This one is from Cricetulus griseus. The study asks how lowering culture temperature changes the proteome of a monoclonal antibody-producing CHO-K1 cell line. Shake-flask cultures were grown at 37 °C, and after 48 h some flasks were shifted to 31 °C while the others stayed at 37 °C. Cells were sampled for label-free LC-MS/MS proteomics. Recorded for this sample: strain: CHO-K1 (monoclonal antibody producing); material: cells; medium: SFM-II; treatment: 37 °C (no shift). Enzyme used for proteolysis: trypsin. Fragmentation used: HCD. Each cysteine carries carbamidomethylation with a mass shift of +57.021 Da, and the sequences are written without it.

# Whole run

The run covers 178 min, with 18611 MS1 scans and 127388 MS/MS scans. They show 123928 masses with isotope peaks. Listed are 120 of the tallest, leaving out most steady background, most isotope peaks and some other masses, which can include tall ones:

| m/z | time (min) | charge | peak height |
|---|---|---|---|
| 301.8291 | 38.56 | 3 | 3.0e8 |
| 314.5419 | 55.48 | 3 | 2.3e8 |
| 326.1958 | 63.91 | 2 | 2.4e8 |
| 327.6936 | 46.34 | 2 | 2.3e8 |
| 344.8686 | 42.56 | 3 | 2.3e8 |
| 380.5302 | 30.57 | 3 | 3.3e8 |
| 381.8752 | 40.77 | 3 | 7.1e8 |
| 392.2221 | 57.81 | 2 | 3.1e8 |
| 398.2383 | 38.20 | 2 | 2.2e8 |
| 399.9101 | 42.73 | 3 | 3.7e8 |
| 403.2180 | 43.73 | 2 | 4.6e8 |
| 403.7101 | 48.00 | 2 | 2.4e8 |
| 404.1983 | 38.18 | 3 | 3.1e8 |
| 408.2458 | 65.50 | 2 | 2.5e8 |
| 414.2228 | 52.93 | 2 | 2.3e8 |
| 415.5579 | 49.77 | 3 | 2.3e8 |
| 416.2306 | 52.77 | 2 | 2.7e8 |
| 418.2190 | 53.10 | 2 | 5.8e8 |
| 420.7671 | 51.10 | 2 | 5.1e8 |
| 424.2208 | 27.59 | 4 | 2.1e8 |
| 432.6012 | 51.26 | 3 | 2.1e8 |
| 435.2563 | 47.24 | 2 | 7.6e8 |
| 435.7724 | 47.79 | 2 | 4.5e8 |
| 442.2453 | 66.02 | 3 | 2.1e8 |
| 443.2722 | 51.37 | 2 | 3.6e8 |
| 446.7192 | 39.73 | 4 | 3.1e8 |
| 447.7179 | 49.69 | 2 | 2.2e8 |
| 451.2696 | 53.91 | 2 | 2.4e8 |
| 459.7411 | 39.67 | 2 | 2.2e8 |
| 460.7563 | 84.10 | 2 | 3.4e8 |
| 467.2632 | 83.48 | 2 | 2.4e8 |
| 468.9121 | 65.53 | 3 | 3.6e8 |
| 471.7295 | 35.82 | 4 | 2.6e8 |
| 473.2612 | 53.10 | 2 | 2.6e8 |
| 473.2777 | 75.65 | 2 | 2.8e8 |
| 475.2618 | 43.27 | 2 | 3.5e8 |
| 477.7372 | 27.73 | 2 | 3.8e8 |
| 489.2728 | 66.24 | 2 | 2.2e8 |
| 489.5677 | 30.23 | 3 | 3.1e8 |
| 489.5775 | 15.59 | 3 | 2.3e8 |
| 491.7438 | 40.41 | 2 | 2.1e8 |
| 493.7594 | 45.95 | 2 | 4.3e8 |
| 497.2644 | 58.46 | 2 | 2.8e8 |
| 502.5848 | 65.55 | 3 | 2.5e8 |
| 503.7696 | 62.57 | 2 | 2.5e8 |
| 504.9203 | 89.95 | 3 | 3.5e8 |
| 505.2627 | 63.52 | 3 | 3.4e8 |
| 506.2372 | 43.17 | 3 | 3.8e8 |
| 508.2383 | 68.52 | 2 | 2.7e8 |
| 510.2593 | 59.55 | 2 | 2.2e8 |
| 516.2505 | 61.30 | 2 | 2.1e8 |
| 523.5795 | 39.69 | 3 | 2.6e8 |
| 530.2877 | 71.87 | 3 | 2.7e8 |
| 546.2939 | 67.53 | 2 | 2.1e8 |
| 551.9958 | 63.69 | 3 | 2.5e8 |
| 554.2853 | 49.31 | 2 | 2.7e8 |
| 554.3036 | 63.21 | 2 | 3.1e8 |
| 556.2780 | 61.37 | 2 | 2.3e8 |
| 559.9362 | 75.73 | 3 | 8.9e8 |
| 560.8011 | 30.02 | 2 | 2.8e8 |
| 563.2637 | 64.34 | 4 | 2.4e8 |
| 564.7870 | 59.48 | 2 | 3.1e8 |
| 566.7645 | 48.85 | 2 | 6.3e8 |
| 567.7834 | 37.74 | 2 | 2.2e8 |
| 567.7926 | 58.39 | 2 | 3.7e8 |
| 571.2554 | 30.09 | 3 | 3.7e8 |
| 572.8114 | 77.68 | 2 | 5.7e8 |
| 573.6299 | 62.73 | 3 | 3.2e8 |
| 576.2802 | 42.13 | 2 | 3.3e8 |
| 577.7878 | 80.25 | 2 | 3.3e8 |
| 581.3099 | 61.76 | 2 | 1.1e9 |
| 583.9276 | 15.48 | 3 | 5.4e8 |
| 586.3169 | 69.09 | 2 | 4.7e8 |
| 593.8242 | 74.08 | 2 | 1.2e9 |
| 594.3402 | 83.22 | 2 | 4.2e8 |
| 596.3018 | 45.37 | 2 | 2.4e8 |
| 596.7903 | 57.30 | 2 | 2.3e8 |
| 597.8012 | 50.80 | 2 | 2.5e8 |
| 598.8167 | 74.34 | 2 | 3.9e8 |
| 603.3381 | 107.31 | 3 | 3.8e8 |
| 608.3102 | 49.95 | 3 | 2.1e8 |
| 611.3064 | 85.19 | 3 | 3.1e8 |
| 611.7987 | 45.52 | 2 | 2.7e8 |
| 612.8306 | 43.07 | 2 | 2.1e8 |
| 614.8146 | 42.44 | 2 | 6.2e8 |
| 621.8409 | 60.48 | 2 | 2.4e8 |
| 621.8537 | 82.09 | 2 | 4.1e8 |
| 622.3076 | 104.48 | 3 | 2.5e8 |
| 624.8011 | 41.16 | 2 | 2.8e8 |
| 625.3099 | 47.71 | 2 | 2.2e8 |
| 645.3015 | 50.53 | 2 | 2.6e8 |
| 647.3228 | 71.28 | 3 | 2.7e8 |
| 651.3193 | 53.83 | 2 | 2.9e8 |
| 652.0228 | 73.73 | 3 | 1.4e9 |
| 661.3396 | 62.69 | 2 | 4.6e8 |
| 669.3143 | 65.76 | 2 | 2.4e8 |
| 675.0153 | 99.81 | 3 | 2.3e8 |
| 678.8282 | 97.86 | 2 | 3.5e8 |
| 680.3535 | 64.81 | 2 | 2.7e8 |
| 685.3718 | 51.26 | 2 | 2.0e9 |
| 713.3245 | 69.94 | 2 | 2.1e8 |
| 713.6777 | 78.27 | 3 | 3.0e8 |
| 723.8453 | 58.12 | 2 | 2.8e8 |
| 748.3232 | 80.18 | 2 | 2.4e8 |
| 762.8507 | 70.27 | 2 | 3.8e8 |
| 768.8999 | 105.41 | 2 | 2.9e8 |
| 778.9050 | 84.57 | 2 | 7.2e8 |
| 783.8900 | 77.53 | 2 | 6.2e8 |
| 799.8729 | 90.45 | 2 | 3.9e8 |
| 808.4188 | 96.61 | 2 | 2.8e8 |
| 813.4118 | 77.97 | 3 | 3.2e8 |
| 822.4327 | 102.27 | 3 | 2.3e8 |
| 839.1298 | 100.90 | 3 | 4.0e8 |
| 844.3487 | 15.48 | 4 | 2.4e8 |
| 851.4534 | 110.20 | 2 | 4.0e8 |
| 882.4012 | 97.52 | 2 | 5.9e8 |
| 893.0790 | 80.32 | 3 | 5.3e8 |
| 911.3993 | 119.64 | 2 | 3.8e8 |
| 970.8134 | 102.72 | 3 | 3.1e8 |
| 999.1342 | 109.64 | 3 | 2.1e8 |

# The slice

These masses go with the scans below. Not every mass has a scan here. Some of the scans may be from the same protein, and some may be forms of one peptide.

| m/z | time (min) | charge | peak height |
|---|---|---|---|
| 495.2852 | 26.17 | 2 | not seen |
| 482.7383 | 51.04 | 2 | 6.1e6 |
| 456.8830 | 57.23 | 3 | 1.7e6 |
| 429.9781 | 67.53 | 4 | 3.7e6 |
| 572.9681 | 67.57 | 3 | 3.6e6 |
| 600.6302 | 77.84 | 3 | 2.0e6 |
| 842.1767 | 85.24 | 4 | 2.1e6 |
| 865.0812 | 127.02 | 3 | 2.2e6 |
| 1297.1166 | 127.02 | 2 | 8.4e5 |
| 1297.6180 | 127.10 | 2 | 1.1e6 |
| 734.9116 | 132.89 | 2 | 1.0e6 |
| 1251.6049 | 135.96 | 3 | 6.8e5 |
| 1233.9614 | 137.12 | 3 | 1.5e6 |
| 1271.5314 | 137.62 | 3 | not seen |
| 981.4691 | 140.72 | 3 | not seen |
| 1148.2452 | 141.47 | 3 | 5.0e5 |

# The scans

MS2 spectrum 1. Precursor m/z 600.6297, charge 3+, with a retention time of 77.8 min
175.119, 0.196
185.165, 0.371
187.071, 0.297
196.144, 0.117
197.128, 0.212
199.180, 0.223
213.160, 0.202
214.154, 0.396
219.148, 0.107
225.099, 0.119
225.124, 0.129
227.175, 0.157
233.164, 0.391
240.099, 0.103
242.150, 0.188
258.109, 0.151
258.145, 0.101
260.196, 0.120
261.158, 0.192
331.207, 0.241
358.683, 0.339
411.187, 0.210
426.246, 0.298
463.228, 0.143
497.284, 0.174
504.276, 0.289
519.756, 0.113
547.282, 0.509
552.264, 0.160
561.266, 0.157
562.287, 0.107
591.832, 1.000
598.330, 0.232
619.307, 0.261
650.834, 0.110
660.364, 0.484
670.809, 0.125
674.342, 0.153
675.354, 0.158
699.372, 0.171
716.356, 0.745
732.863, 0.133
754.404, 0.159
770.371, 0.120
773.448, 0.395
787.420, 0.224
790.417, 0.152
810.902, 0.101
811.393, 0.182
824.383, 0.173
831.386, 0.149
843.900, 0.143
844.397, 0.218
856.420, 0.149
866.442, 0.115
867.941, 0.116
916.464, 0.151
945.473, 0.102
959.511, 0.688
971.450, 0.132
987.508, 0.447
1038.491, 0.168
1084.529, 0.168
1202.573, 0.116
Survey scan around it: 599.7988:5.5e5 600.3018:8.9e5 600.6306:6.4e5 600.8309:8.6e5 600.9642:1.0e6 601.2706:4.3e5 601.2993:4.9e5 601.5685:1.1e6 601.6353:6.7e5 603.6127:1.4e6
Peptide candidates:
#1 IFLSHEELDPDSIER: 0.99
From: Multidrug resistance-associated protein 1 (Abcc1, A0A9J7EZT7)
Peak identities: y1 175.12, a2 233.16, b2 261.16, y6(2+) 358.68, y4 504.28, b5 598.33, y5 619.31, y6 716.36, y13(2+) 770.37, y7 831.39, y14(2+) 843.90, y14(2+) M+1 844.40, b7 856.42, b9 1084.53, y10 1202.57
Further peaks fit a co-eluting peptide: QLGELLTDGVR (2+, m/z 600.83): b2 242.15, y3 331.21, y5 547.28, y6 660.36, y7 773.45, y9 959.51

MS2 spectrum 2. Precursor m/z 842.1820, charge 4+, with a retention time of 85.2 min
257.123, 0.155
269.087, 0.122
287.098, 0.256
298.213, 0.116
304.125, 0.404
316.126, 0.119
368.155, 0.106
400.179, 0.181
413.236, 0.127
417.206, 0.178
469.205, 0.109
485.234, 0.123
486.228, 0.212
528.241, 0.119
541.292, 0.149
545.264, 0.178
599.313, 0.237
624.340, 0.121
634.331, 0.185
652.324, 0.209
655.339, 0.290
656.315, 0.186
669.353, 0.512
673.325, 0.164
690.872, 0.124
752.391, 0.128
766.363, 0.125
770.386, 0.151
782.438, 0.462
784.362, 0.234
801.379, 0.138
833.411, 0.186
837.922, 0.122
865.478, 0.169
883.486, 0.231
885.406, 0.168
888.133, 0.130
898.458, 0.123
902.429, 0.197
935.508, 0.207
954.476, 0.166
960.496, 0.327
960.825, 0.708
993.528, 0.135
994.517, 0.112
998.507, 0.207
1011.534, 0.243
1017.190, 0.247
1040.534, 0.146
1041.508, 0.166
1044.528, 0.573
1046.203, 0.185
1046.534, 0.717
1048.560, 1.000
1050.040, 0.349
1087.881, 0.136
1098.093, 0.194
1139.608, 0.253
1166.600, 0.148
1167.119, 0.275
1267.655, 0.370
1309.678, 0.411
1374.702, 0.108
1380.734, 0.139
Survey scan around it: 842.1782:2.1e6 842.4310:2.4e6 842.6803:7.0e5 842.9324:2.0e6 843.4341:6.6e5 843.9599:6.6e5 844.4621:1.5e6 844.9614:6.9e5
Peptide candidates:
#1 NNSGLSMESIHVPEPVISVAMKPSNKNDLEK at M+1: 0.90
From: Elongation factor G, mitochondrial (Gfm1, G3I518)
Peak identities: b3 316.13, b5-NH3 469.21, b5 486.23, y17(2+) 935.51, b27(3+) 954.48, y26(3+) 960.50, y26(3+) M+1 960.83, y28(3+) 1017.19, y9 1044.53, y29(3+) 1046.20, y29(3+) M+1 1046.53, y19(2+) 1048.56, y20(2+) 1098.09, y21(2+) 1166.60, y12 1374.70

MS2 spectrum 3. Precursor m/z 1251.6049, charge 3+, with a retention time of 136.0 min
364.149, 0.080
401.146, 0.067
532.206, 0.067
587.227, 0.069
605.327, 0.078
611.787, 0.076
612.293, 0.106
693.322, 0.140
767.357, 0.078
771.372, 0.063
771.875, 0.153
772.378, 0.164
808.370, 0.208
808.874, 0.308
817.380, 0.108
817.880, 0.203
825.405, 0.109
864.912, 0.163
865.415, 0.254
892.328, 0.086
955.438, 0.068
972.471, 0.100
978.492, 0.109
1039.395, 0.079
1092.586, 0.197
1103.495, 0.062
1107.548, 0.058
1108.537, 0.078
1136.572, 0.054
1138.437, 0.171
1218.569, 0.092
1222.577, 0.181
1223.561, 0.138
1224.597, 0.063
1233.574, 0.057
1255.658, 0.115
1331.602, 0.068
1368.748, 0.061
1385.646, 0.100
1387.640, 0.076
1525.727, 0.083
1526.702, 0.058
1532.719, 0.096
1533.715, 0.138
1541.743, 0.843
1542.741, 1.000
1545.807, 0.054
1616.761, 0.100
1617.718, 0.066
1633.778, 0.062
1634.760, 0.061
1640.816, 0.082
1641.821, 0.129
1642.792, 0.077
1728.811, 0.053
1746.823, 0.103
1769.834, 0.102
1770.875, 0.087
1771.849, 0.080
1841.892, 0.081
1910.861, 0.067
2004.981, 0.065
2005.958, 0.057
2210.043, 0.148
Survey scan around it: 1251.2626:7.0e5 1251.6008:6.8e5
Peptide candidates:
#1 HGVITGQDGIEDYFTLYAEVPLNNMFGYSTELR at M+3: 0.99
From: Elongation factor G, mitochondrial (Gfm1, G3I518)
Peak identities: int. YAE 364.15, y5 605.33, b12(2+) 611.79, b12(2+) M+1 612.29, b13(2+) 693.32, y13(2+) 771.37, y13(2+) M+1 771.88, y13(2+) M+2 772.38, y7-NH3 808.37, b15-NH3(2+) 808.87, b15(2+) 817.38, b15(2+) M+1 817.88, y7 825.41, b16-H2O(2+) 864.91, b9 865.42, b17(2+) 955.44, y8 972.47, b10 978.49, b11 1107.55, b12 1222.58, y11 1331.60, b13 1385.65, b14 1532.72, b14 M+1 1533.72, y13 1541.74, y13 M+1 1542.74, b29(2+) 1616.76, b15 1633.78, y14 1640.82, y14 M+1 1641.82, y30(2+) 1728.81, b16 1746.82, y15 1769.83

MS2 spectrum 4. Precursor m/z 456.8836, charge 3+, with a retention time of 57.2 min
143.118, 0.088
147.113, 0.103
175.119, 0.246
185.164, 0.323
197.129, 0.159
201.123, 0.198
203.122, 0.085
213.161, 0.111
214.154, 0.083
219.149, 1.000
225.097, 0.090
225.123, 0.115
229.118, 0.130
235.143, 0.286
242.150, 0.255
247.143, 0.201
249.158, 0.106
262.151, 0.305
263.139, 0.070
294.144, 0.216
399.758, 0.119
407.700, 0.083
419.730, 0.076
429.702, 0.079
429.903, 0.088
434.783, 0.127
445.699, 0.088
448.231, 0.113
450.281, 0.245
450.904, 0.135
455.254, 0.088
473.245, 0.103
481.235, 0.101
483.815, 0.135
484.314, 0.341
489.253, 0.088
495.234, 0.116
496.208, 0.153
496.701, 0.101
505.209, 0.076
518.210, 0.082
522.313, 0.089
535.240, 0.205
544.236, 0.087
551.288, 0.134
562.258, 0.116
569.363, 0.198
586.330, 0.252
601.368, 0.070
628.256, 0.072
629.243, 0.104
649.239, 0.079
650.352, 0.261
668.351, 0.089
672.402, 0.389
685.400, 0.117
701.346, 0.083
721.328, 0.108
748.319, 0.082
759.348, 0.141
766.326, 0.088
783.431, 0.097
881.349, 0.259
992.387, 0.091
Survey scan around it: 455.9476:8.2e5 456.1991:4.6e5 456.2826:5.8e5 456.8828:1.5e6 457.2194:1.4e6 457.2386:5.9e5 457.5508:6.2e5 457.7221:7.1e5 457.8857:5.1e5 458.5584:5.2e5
Peptide candidates:
#1 FVLQDGAHHMVD: 0.75
#2 something unlisted: 0.25
From: Elongation factor G, mitochondrial (Gfm1, G3I518), if the peptide is right
Peak identities: a2 219.15, b2 247.14, y9-H2O(2+) 496.21, y9-NH3(2+) 496.70, y9(2+) 505.21, y7-H2O 748.32, y7 766.33, y8 881.35, y9-NH3 992.39

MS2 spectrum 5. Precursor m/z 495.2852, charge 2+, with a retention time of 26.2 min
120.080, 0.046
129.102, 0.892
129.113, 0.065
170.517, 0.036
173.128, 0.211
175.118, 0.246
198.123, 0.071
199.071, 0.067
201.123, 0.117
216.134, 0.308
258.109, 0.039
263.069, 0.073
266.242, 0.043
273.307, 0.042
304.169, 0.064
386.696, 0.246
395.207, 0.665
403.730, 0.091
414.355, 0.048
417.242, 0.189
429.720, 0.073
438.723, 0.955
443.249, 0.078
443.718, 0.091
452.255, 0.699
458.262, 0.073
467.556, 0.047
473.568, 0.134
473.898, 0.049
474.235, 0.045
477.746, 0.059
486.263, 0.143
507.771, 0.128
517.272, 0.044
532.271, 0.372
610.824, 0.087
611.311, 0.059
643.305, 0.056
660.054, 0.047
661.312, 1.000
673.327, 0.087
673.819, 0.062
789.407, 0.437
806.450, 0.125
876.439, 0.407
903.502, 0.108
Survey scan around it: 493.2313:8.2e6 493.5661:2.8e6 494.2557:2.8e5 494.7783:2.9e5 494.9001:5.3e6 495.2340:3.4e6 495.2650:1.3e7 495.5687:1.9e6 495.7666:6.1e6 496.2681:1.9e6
Peptide candidates: none found

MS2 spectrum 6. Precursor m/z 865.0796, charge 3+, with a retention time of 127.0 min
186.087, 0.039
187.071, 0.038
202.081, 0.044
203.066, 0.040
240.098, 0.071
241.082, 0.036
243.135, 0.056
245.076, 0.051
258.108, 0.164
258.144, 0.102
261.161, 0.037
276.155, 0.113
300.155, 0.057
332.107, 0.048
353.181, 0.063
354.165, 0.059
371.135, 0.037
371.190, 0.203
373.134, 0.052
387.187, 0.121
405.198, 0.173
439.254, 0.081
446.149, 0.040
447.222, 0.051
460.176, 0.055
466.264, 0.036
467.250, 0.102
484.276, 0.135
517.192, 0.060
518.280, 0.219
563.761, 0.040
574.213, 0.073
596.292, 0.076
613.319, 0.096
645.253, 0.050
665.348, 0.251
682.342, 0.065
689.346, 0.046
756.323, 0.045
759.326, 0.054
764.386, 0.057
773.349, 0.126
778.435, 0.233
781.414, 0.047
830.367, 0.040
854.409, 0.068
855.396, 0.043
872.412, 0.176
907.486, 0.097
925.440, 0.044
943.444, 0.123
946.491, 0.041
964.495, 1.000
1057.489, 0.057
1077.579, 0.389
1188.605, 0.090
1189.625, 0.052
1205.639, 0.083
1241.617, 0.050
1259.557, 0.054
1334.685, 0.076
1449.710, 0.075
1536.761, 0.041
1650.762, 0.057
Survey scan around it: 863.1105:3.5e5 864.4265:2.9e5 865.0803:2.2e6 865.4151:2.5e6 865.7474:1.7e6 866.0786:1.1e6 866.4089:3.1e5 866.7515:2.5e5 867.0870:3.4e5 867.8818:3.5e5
Peptide candidates:
#1 QELIECVANSDEQLGELFLEEK: 0.99
From: Elongation factor G, mitochondrial (Gfm1, G3I518)
Peak identities: int. AN 186.09, int. GE 187.07, int. NS 202.08, int. SD 203.07, b2-H2O 240.10, b2-NH3 241.08, int. EL 243.14, int. DE 245.08, b2 258.11, y2-H2O 258.14, int. LF 261.16, y2 276.16, int. LGE 300.16, int. SDE 332.11, b3-H2O 353.18, b3-NH3 354.17, b3 371.19, int. DEQ 373.13, y3-H2O 387.19, y3 405.20, int. NSDE 446.15, int. GELF 447.22, b4-H2O 466.26, b4-NH3 467.25, b4 484.28, y4 518.28, b5-NH3 596.29, b5 613.32, y5 665.35, b6-NH3 756.32, b6 773.35, y6 778.44, b7-H2O 854.41, b7-NH3 855.40, b7 872.41, y7 907.49, b8-H2O 925.44, b8 943.44, y8-H2O 946.49, y8 964.50, b9 1057.49, y9 1077.58, y10-NH3 1188.61, y10 1205.64, b11 1259.56, y11 1334.69, y12 1449.71

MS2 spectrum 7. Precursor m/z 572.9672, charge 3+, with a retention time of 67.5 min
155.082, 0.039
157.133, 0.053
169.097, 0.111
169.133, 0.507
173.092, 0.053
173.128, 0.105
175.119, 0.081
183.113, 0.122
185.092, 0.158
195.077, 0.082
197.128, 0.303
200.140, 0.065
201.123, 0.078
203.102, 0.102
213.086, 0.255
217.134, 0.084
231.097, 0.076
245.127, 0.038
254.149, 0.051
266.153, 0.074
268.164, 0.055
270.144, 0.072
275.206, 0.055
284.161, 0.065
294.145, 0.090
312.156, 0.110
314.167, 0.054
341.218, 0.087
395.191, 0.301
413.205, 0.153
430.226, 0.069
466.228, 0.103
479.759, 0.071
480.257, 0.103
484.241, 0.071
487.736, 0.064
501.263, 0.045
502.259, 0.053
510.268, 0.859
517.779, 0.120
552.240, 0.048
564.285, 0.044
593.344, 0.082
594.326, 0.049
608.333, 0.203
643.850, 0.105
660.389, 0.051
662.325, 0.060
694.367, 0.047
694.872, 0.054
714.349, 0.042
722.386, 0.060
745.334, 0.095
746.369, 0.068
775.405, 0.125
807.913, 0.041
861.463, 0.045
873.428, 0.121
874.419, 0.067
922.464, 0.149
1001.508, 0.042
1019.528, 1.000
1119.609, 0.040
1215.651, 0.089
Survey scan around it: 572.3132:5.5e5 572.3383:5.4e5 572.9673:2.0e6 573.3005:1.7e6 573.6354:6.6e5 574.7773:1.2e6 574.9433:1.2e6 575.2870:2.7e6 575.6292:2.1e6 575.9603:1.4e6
Peptide candidates:
#1 ETVTAPVPFDFTHKK: 0.99
From: Elongation factor G, mitochondrial (Gfm1, G3I518)
Peak identities: int. TA-H2O 155.08, int. AP 169.10, int. PV-CO 169.13, int. TA 173.09, int. TV-CO 173.13, int. TV-H2O 183.11, int. PV 197.13, int. TV 201.12, a2 203.10, b2-H2O 213.09, int. PF-CO 217.13, b2 231.10, int. PF 245.13, int. APV 268.16, int. TAP 270.14, y2 275.21, b3-H2O 312.16, b4-H2O 413.21, b5-H2O 484.24, y8-H2O(2+) 501.26, b5 502.26, y8(2+) 510.27, y10(2+) 608.33, y11(2+) 643.85, y5 660.39, y12(2+) 694.37, y12(2+) M+1 694.87, int. PFDFTH 745.33, y6 775.41, y7 922.46, y8-H2O 1001.51, y8 1019.53, y10 1215.65

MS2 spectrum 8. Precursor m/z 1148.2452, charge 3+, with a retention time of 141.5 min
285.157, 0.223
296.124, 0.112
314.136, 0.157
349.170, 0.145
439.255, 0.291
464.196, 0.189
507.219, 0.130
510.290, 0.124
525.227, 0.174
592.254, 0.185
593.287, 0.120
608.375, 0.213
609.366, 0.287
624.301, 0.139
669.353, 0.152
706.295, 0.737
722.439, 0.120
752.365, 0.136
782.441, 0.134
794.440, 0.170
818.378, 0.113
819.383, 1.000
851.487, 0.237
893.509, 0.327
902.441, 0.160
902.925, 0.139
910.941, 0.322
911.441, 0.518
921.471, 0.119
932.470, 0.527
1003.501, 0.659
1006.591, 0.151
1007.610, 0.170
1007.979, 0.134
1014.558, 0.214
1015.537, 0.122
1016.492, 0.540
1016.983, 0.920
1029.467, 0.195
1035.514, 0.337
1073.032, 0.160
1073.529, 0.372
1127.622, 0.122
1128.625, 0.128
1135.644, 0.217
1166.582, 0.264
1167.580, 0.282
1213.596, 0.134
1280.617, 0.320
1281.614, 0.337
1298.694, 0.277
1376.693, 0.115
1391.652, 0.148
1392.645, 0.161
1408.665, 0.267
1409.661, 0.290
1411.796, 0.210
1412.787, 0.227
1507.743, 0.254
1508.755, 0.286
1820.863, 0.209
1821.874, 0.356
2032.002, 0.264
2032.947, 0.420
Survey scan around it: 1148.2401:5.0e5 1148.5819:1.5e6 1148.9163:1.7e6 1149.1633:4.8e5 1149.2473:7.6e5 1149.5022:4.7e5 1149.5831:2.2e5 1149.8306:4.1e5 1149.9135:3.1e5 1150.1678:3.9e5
Peptide candidates:
#1 GVQPLLDAVLEYLPNPSEVQNYAILNQDDSK: 0.99
From: Elongation factor G, mitochondrial (Gfm1, G3I518)
Peak identities: b3 285.16, int. PSE-H2O 296.12, int. PSE 314.14, y3 349.17, int. PLLD 439.26, y4 464.20, int. PLLDA 510.29, int. PNPSE 525.23, y5 592.25, b6 608.38, int. PNPSEV 624.30, y6 706.30, b8 794.44, y7 819.38, b9 893.51, y16-NH3(2+) 902.44, y16(2+) 910.94, y16(2+) M+1 911.44, y8 932.47, y9 1003.50, b10 1006.59, y18-NH3(2+) 1007.98, y18(2+) 1016.49, y19(2+) 1073.03, y19(2+) M+1 1073.53, b11 1135.64, y10 1166.58, y10 M+1 1167.58, y11 1280.62, y11 M+1 1281.61, b12 1298.69, y12-NH3 1391.65, y12-NH3 M+1 1392.65, y12 1408.67, y25-NH3(2+) 1409.66, b13 1411.80, b13 M+1 1412.79, y13 1507.74, y13 M+1 1508.76, y16 1820.86, y16 M+1 1821.87, y18 2032.00

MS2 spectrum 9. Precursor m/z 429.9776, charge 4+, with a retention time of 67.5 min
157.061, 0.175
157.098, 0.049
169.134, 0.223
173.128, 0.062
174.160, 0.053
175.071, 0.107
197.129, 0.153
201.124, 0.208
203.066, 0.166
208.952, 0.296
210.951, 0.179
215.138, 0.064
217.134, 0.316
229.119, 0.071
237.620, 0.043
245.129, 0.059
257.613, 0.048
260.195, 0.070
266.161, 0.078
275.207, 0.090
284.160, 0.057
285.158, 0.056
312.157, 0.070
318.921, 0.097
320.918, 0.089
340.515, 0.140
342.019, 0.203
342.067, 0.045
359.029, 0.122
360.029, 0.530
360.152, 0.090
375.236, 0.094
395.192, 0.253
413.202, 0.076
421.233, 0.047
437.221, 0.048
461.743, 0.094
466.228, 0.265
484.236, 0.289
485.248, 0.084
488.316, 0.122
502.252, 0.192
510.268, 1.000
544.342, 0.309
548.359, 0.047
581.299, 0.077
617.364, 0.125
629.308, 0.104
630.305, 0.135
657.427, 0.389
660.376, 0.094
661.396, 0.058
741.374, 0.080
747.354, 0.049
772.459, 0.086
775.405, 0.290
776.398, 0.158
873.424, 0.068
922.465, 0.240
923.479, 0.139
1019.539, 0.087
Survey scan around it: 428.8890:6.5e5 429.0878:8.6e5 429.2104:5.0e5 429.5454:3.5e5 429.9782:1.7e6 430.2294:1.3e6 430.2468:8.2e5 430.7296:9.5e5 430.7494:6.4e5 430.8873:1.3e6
Same neutral mass as scan 7, in a different charge state and at about the same time. Recurring here: that scan's b5, y2, y5, y6, y7, y8 and y8(2+).
Peptide candidates:
#1 ETVTAPVPFDFTHKK: 0.90
From: Elongation factor G, mitochondrial (Gfm1, G3I518)
Peak identities: y2 275.21, b3-H2O 312.16, y8(3+) 340.52, int. PFD 360.15, b4-H2O 413.20, y7(2+) 461.74, b5-H2O 484.24, b5 502.25, y8(2+) 510.27, b6-H2O 581.30, y5 660.38, y6 775.41, y7 922.47, y8 1019.54

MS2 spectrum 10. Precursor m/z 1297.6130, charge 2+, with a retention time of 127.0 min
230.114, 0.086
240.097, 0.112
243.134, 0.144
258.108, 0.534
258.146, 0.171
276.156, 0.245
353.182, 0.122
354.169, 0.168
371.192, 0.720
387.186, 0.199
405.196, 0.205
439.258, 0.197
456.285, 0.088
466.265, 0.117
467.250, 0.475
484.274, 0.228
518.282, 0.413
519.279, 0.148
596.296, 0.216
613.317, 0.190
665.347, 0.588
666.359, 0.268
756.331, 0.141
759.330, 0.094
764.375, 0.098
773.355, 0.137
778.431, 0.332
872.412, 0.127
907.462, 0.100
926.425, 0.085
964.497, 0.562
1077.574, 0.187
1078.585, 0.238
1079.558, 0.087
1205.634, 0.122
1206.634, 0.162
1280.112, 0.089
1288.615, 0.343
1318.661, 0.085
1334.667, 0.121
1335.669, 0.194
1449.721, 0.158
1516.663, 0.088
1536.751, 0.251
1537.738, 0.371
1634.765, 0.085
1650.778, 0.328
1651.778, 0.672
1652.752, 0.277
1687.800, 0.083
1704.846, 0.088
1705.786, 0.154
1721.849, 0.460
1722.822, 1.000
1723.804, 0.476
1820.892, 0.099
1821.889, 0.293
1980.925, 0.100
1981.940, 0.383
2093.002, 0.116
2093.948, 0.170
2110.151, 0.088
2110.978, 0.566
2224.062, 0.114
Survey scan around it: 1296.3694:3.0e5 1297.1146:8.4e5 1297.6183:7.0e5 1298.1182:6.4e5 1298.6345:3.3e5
Relative to scan 6, the neutral mass is about 0.99 Da heavier. Recurring here: that scan's y4, y5, y6, y8, y9, y10, y11 and y12.
Peptide candidates:
#1 QELIECVAN[Deamidated]SDEQLGELFLEEK: 0.50
#2 QELIECVANSDEQLGELFLEEK at M+1: 0.30
#3 QELIECVANSDEQ[Deamidated]LGELFLEEK: 0.15
From: Elongation factor G, mitochondrial (Gfm1, G3I518)
Peak identities for the first candidate: a2 230.11, b2-H2O 240.10, int. EL 243.13, b2 258.11, y2-H2O 258.15, y2 276.16, b3-H2O 353.18, b3-NH3 354.17, b3 371.19, y3-H2O 387.19, y3 405.20, a4 456.29, b4-H2O 466.27, b4-NH3 467.25, b4 484.27, y4 518.28, b5-NH3 596.30, b5 613.32, y5 665.35, b6-NH3 756.33, b6 773.36, y6 778.43, b7 872.41, y7 907.46, b8-NH3 926.43, y8 964.50, y9 1077.57, y9 M+1 1078.59, y10 1205.63, y10 M+1 1206.63, parent-H2O(2+) 1288.62, y11 1334.67, y11 M+1 1335.67, y12 1449.72, y13 1536.75, y14-NH3 1634.77, y14 1651.78, y15-NH3 1705.79, y15 1722.82, y16 1821.89, y17 1981.94, y18-NH3 2093.95, y18 2110.98, y19 2224.06

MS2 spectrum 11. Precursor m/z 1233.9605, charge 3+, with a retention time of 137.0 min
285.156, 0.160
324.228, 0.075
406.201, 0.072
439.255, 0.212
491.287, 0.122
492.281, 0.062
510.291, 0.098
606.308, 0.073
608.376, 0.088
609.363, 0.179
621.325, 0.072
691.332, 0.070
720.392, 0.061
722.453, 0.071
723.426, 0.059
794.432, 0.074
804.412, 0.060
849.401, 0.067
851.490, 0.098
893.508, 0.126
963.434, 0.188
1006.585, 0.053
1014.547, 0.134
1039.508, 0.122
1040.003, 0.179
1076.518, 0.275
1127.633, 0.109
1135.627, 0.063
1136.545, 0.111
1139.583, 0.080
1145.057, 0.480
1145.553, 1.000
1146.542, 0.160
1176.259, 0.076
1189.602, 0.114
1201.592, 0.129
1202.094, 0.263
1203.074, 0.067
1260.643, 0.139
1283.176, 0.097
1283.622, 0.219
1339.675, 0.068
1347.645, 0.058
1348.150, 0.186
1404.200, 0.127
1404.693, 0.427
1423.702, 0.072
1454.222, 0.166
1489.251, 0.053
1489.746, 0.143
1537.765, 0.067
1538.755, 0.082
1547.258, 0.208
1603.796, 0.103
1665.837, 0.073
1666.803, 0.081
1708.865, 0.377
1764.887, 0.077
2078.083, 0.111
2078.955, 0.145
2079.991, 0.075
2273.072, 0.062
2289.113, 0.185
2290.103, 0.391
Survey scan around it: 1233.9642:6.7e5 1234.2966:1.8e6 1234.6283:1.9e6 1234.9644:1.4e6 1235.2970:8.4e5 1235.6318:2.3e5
Against scan 8, this peptide measures about 257.15 Da heavier. The peaks in common include scan 8's b3, b6, b8, b9, b10 and b11. Moved by the same mass: that scan's y3 to 606.31 (y5 here), y5 to 849.40 (y7 here), y6 to 963.43 (y8 here), y7 to 1076.52 (y9 here), y8 to 1189.60 (y10 here).
Peptide candidates:
#1 GVQPLLDAVLEYLPNPSEVQNYAILNQDDSKEK: 0.99
From: Elongation factor G, mitochondrial (Gfm1, G3I518)
Peak identities: b3 285.16, int. PLL 324.23, int. PLLD 439.26, y4 491.29, int. PLLDA 510.29, y5 606.31, b6 608.38, int. PLLDAV 609.36, b8 794.43, y7 849.40, b9 893.51, y8 963.43, b10 1006.59, y18(2+) 1039.51, y18(2+) M+1 1040.00, y9 1076.52, b11 1135.63, y20-NH3(2+) 1136.55, y20(2+) 1145.06, y20(2+) M+1 1145.55, y10 1189.60, y21(2+) 1201.59, y21(2+) M+1 1202.09, y11 1260.64, y23(2+) 1347.65, y24(2+) 1404.20, y12 1423.70, y26(2+) 1489.25, y26(2+) M+1 1489.75, y13 1537.77, y13 M+1 1538.76, y14 1665.84, y15 1764.89, y20 2289.11, y20 M+1 2290.10

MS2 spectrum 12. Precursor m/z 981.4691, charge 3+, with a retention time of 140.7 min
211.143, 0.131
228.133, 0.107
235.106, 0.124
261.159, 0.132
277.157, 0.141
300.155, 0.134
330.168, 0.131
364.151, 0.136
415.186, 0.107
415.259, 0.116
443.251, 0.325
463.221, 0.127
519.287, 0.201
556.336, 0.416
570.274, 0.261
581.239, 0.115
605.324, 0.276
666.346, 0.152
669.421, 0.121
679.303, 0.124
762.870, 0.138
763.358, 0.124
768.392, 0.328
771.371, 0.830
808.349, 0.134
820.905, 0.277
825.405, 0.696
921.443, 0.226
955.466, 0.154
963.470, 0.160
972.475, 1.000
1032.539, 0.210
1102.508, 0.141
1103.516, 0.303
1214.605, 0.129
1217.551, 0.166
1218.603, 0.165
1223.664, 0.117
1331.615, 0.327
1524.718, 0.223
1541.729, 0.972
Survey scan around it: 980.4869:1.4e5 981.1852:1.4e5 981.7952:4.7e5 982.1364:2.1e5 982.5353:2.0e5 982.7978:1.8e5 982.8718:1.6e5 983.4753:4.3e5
Peptide candidates:
#1 GIEDYFTLYAEVPLNNMFGYSTELR: 0.99
From: Elongation factor G, mitochondrial (Gfm1, G3I518)
Peak identities: int. PL 211.14, int. LN 228.13, int. YA 235.11, b3 300.16, int. YAE 364.15, b4 415.19, y5 605.32, y6 768.39, y13(2+) 771.37, b7-H2O 808.35, y14(2+) 820.91, y7 825.41, b8-H2O 921.44, y8 972.48, b9 1102.51, y9 1103.52, y10 1217.55, y11 1331.62, y13-NH3 1524.72, y13 1541.73

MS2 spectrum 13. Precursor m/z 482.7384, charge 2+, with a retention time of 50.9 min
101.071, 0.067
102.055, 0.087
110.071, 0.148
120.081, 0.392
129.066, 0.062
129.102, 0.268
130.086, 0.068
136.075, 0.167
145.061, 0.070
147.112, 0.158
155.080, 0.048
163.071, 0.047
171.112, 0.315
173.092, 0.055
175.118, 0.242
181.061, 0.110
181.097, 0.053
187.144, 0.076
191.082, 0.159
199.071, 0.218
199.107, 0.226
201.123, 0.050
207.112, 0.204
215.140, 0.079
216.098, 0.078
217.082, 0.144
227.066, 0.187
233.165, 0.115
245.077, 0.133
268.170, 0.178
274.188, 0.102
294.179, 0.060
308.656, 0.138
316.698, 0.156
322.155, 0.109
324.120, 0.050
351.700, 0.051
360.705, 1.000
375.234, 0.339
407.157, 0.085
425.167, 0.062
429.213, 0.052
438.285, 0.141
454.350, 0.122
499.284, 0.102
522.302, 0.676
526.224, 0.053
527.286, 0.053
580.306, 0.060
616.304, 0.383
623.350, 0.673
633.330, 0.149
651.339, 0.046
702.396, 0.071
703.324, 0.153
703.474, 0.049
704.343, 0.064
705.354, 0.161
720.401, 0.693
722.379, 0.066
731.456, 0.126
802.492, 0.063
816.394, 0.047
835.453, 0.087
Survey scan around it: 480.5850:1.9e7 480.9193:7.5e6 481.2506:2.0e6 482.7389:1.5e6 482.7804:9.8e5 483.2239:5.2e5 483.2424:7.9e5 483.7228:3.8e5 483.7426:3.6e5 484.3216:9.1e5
Peptide candidates:
#1 EDPTFTVR: 0.99
From: Elongation factor G, mitochondrial (Gfm1, G3I518)
Peak identities: a1 102.06, immonium F 120.08, int. PT-CO 171.11, y1 175.12, int. PT-H2O 181.10, int. PT 199.11, int. TV 201.12, a2 217.08, b2-H2O 227.07, b2 245.08, y2 274.19, b3-H2O 324.12, y6-H2O(2+) 351.70, y6(2+) 360.71, y3 375.23, b4-H2O 425.17, y4 522.30, y5 623.35, y6-H2O 702.40, y6 720.40

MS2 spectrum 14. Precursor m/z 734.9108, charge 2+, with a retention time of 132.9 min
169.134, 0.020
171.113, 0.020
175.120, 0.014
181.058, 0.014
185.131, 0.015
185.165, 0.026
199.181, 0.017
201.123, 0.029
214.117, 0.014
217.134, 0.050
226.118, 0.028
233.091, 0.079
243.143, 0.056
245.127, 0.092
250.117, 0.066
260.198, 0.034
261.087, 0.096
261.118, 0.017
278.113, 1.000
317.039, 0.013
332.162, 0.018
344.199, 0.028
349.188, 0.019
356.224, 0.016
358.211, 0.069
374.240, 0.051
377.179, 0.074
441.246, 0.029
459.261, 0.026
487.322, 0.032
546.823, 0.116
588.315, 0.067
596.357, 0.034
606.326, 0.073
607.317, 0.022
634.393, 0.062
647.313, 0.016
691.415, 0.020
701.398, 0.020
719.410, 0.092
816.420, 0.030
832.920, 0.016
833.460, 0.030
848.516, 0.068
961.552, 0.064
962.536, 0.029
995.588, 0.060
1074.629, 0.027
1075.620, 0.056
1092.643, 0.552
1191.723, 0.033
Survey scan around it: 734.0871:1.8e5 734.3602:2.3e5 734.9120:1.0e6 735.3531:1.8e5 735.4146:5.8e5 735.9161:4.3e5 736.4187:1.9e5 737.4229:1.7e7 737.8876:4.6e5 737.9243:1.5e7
Peptide candidates:
#1 YNVPFLTFINKL: 0.99
From: Elongation factor G, mitochondrial (Gfm1, G3I518)
Peak identities: int. NV 214.12, int. PF-CO 217.13, int. NK 243.14, int. PF 245.13, a2 250.12, y2 260.20, b2-NH3 261.09, b2 278.11, int. VPF 344.20, a3 349.19, int. PFL 358.21, y3 374.24, b3 377.18, int. PFLT 459.26, y4 487.32, y9(2+) 546.82, y10(2+) 596.36, int. PFLTF 606.33, y5 634.39, int. PFLTFI 719.41, y7 848.52, y8 995.59, y9-H2O 1074.63, y9-NH3 1075.62, y9 1092.64, y10 1191.72

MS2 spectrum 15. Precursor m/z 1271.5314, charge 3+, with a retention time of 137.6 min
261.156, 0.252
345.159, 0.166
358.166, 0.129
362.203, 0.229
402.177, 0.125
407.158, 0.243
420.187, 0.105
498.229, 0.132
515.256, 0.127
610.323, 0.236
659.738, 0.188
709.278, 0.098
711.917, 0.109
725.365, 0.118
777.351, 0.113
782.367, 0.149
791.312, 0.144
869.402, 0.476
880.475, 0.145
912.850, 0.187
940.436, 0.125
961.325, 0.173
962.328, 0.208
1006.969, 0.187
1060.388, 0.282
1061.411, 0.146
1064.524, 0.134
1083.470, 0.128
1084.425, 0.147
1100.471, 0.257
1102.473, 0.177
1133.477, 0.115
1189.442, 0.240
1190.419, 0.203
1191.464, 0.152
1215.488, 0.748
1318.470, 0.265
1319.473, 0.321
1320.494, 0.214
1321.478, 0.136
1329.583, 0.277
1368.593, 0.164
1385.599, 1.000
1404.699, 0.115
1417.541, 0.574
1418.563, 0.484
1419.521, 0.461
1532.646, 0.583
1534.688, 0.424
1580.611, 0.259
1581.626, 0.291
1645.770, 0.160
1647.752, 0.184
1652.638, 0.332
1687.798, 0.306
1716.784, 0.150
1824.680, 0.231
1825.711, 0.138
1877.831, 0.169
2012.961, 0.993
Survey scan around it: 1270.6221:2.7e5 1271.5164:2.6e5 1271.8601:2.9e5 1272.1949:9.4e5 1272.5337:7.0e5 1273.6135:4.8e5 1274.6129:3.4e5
Peptide candidates:
#1 MHADMMEDVEEVYAGDICALFGIDCASGDTFTNK: 0.99
From: Elongation factor G, mitochondrial (Gfm1, G3I518)
Peak identities: y2 261.16, int. ICA 345.16, y3 362.20, int. YAGD 407.16, y5 610.32, b11(2+) 659.74, b12(2+) 709.28, y7 782.37, y8 869.40, y9 940.44, b8 961.33, b8 M+1 962.33, b9 1060.39, b19(2+) 1084.43, y10 1100.47, b10 1189.44, y11 1215.49, b11 1318.47, b11 M+1 1319.47, y13-NH3 1368.59, y13 1385.60, b12 1417.54, y14 1532.65, b13 1580.61, b13 M+1 1581.63, y15 1645.77, b30(2+) 1652.64, y16 1716.78

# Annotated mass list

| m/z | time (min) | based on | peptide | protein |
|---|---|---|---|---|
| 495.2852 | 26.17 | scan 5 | not assigned | - |
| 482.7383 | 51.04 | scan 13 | EDPTFTVR | Gfm1 |
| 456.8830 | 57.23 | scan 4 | FVLQDGAHHMVD (uncertain) | Gfm1, if the peptide is right |
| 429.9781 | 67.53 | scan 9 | ETVTAPVPFDFTHKK | Gfm1 |
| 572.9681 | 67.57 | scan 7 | ETVTAPVPFDFTHKK | Gfm1 |
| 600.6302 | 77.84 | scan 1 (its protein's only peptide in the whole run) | IFLSHEELDPDSIER | Abcc1 (rests on one peptide) |
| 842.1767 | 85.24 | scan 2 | NNSGLSMESIHVPEPVISVAMKPSNKNDLEK at M+1 | Gfm1 |
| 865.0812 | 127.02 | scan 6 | QELIECVANSDEQLGELFLEEK | Gfm1 |
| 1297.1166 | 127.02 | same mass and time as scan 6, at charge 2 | QELIECVANSDEQLGELFLEEK | Gfm1 |
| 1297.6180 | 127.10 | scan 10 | QELIECVAN[Deamidated]SDEQLGELFLEEK (modification uncertain) | Gfm1 |
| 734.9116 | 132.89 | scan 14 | YNVPFLTFINKL | Gfm1 |
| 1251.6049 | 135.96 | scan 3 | HGVITGQDGIEDYFTLYAEVPLNNMFGYSTELR at M+3 | Gfm1 |
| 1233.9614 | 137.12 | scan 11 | GVQPLLDAVLEYLPNPSEVQNYAILNQDDSKEK | Gfm1 |
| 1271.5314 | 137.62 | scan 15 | MHADMMEDVEEVYAGDICALFGIDCASGDTFTNK | Gfm1 |
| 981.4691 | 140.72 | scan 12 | GIEDYFTLYAEVPLNNMFGYSTELR | Gfm1 |
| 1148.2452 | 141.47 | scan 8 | GVQPLLDAVLEYLPNPSEVQNYAILNQDDSK | Gfm1 |

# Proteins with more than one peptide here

- Scans 2, 3, 6, 7, 8, 9, 10, 11, 12, 13, 14 and 15: 10 peptides of Elongation factor G, mitochondrial (Gfm1, G3I518). These scans cover residues 166-177, 252-273, 306-338, 401-465, 476-483, 527-541 and 672-704 of its 751 residues. Scan 4 may belong here too.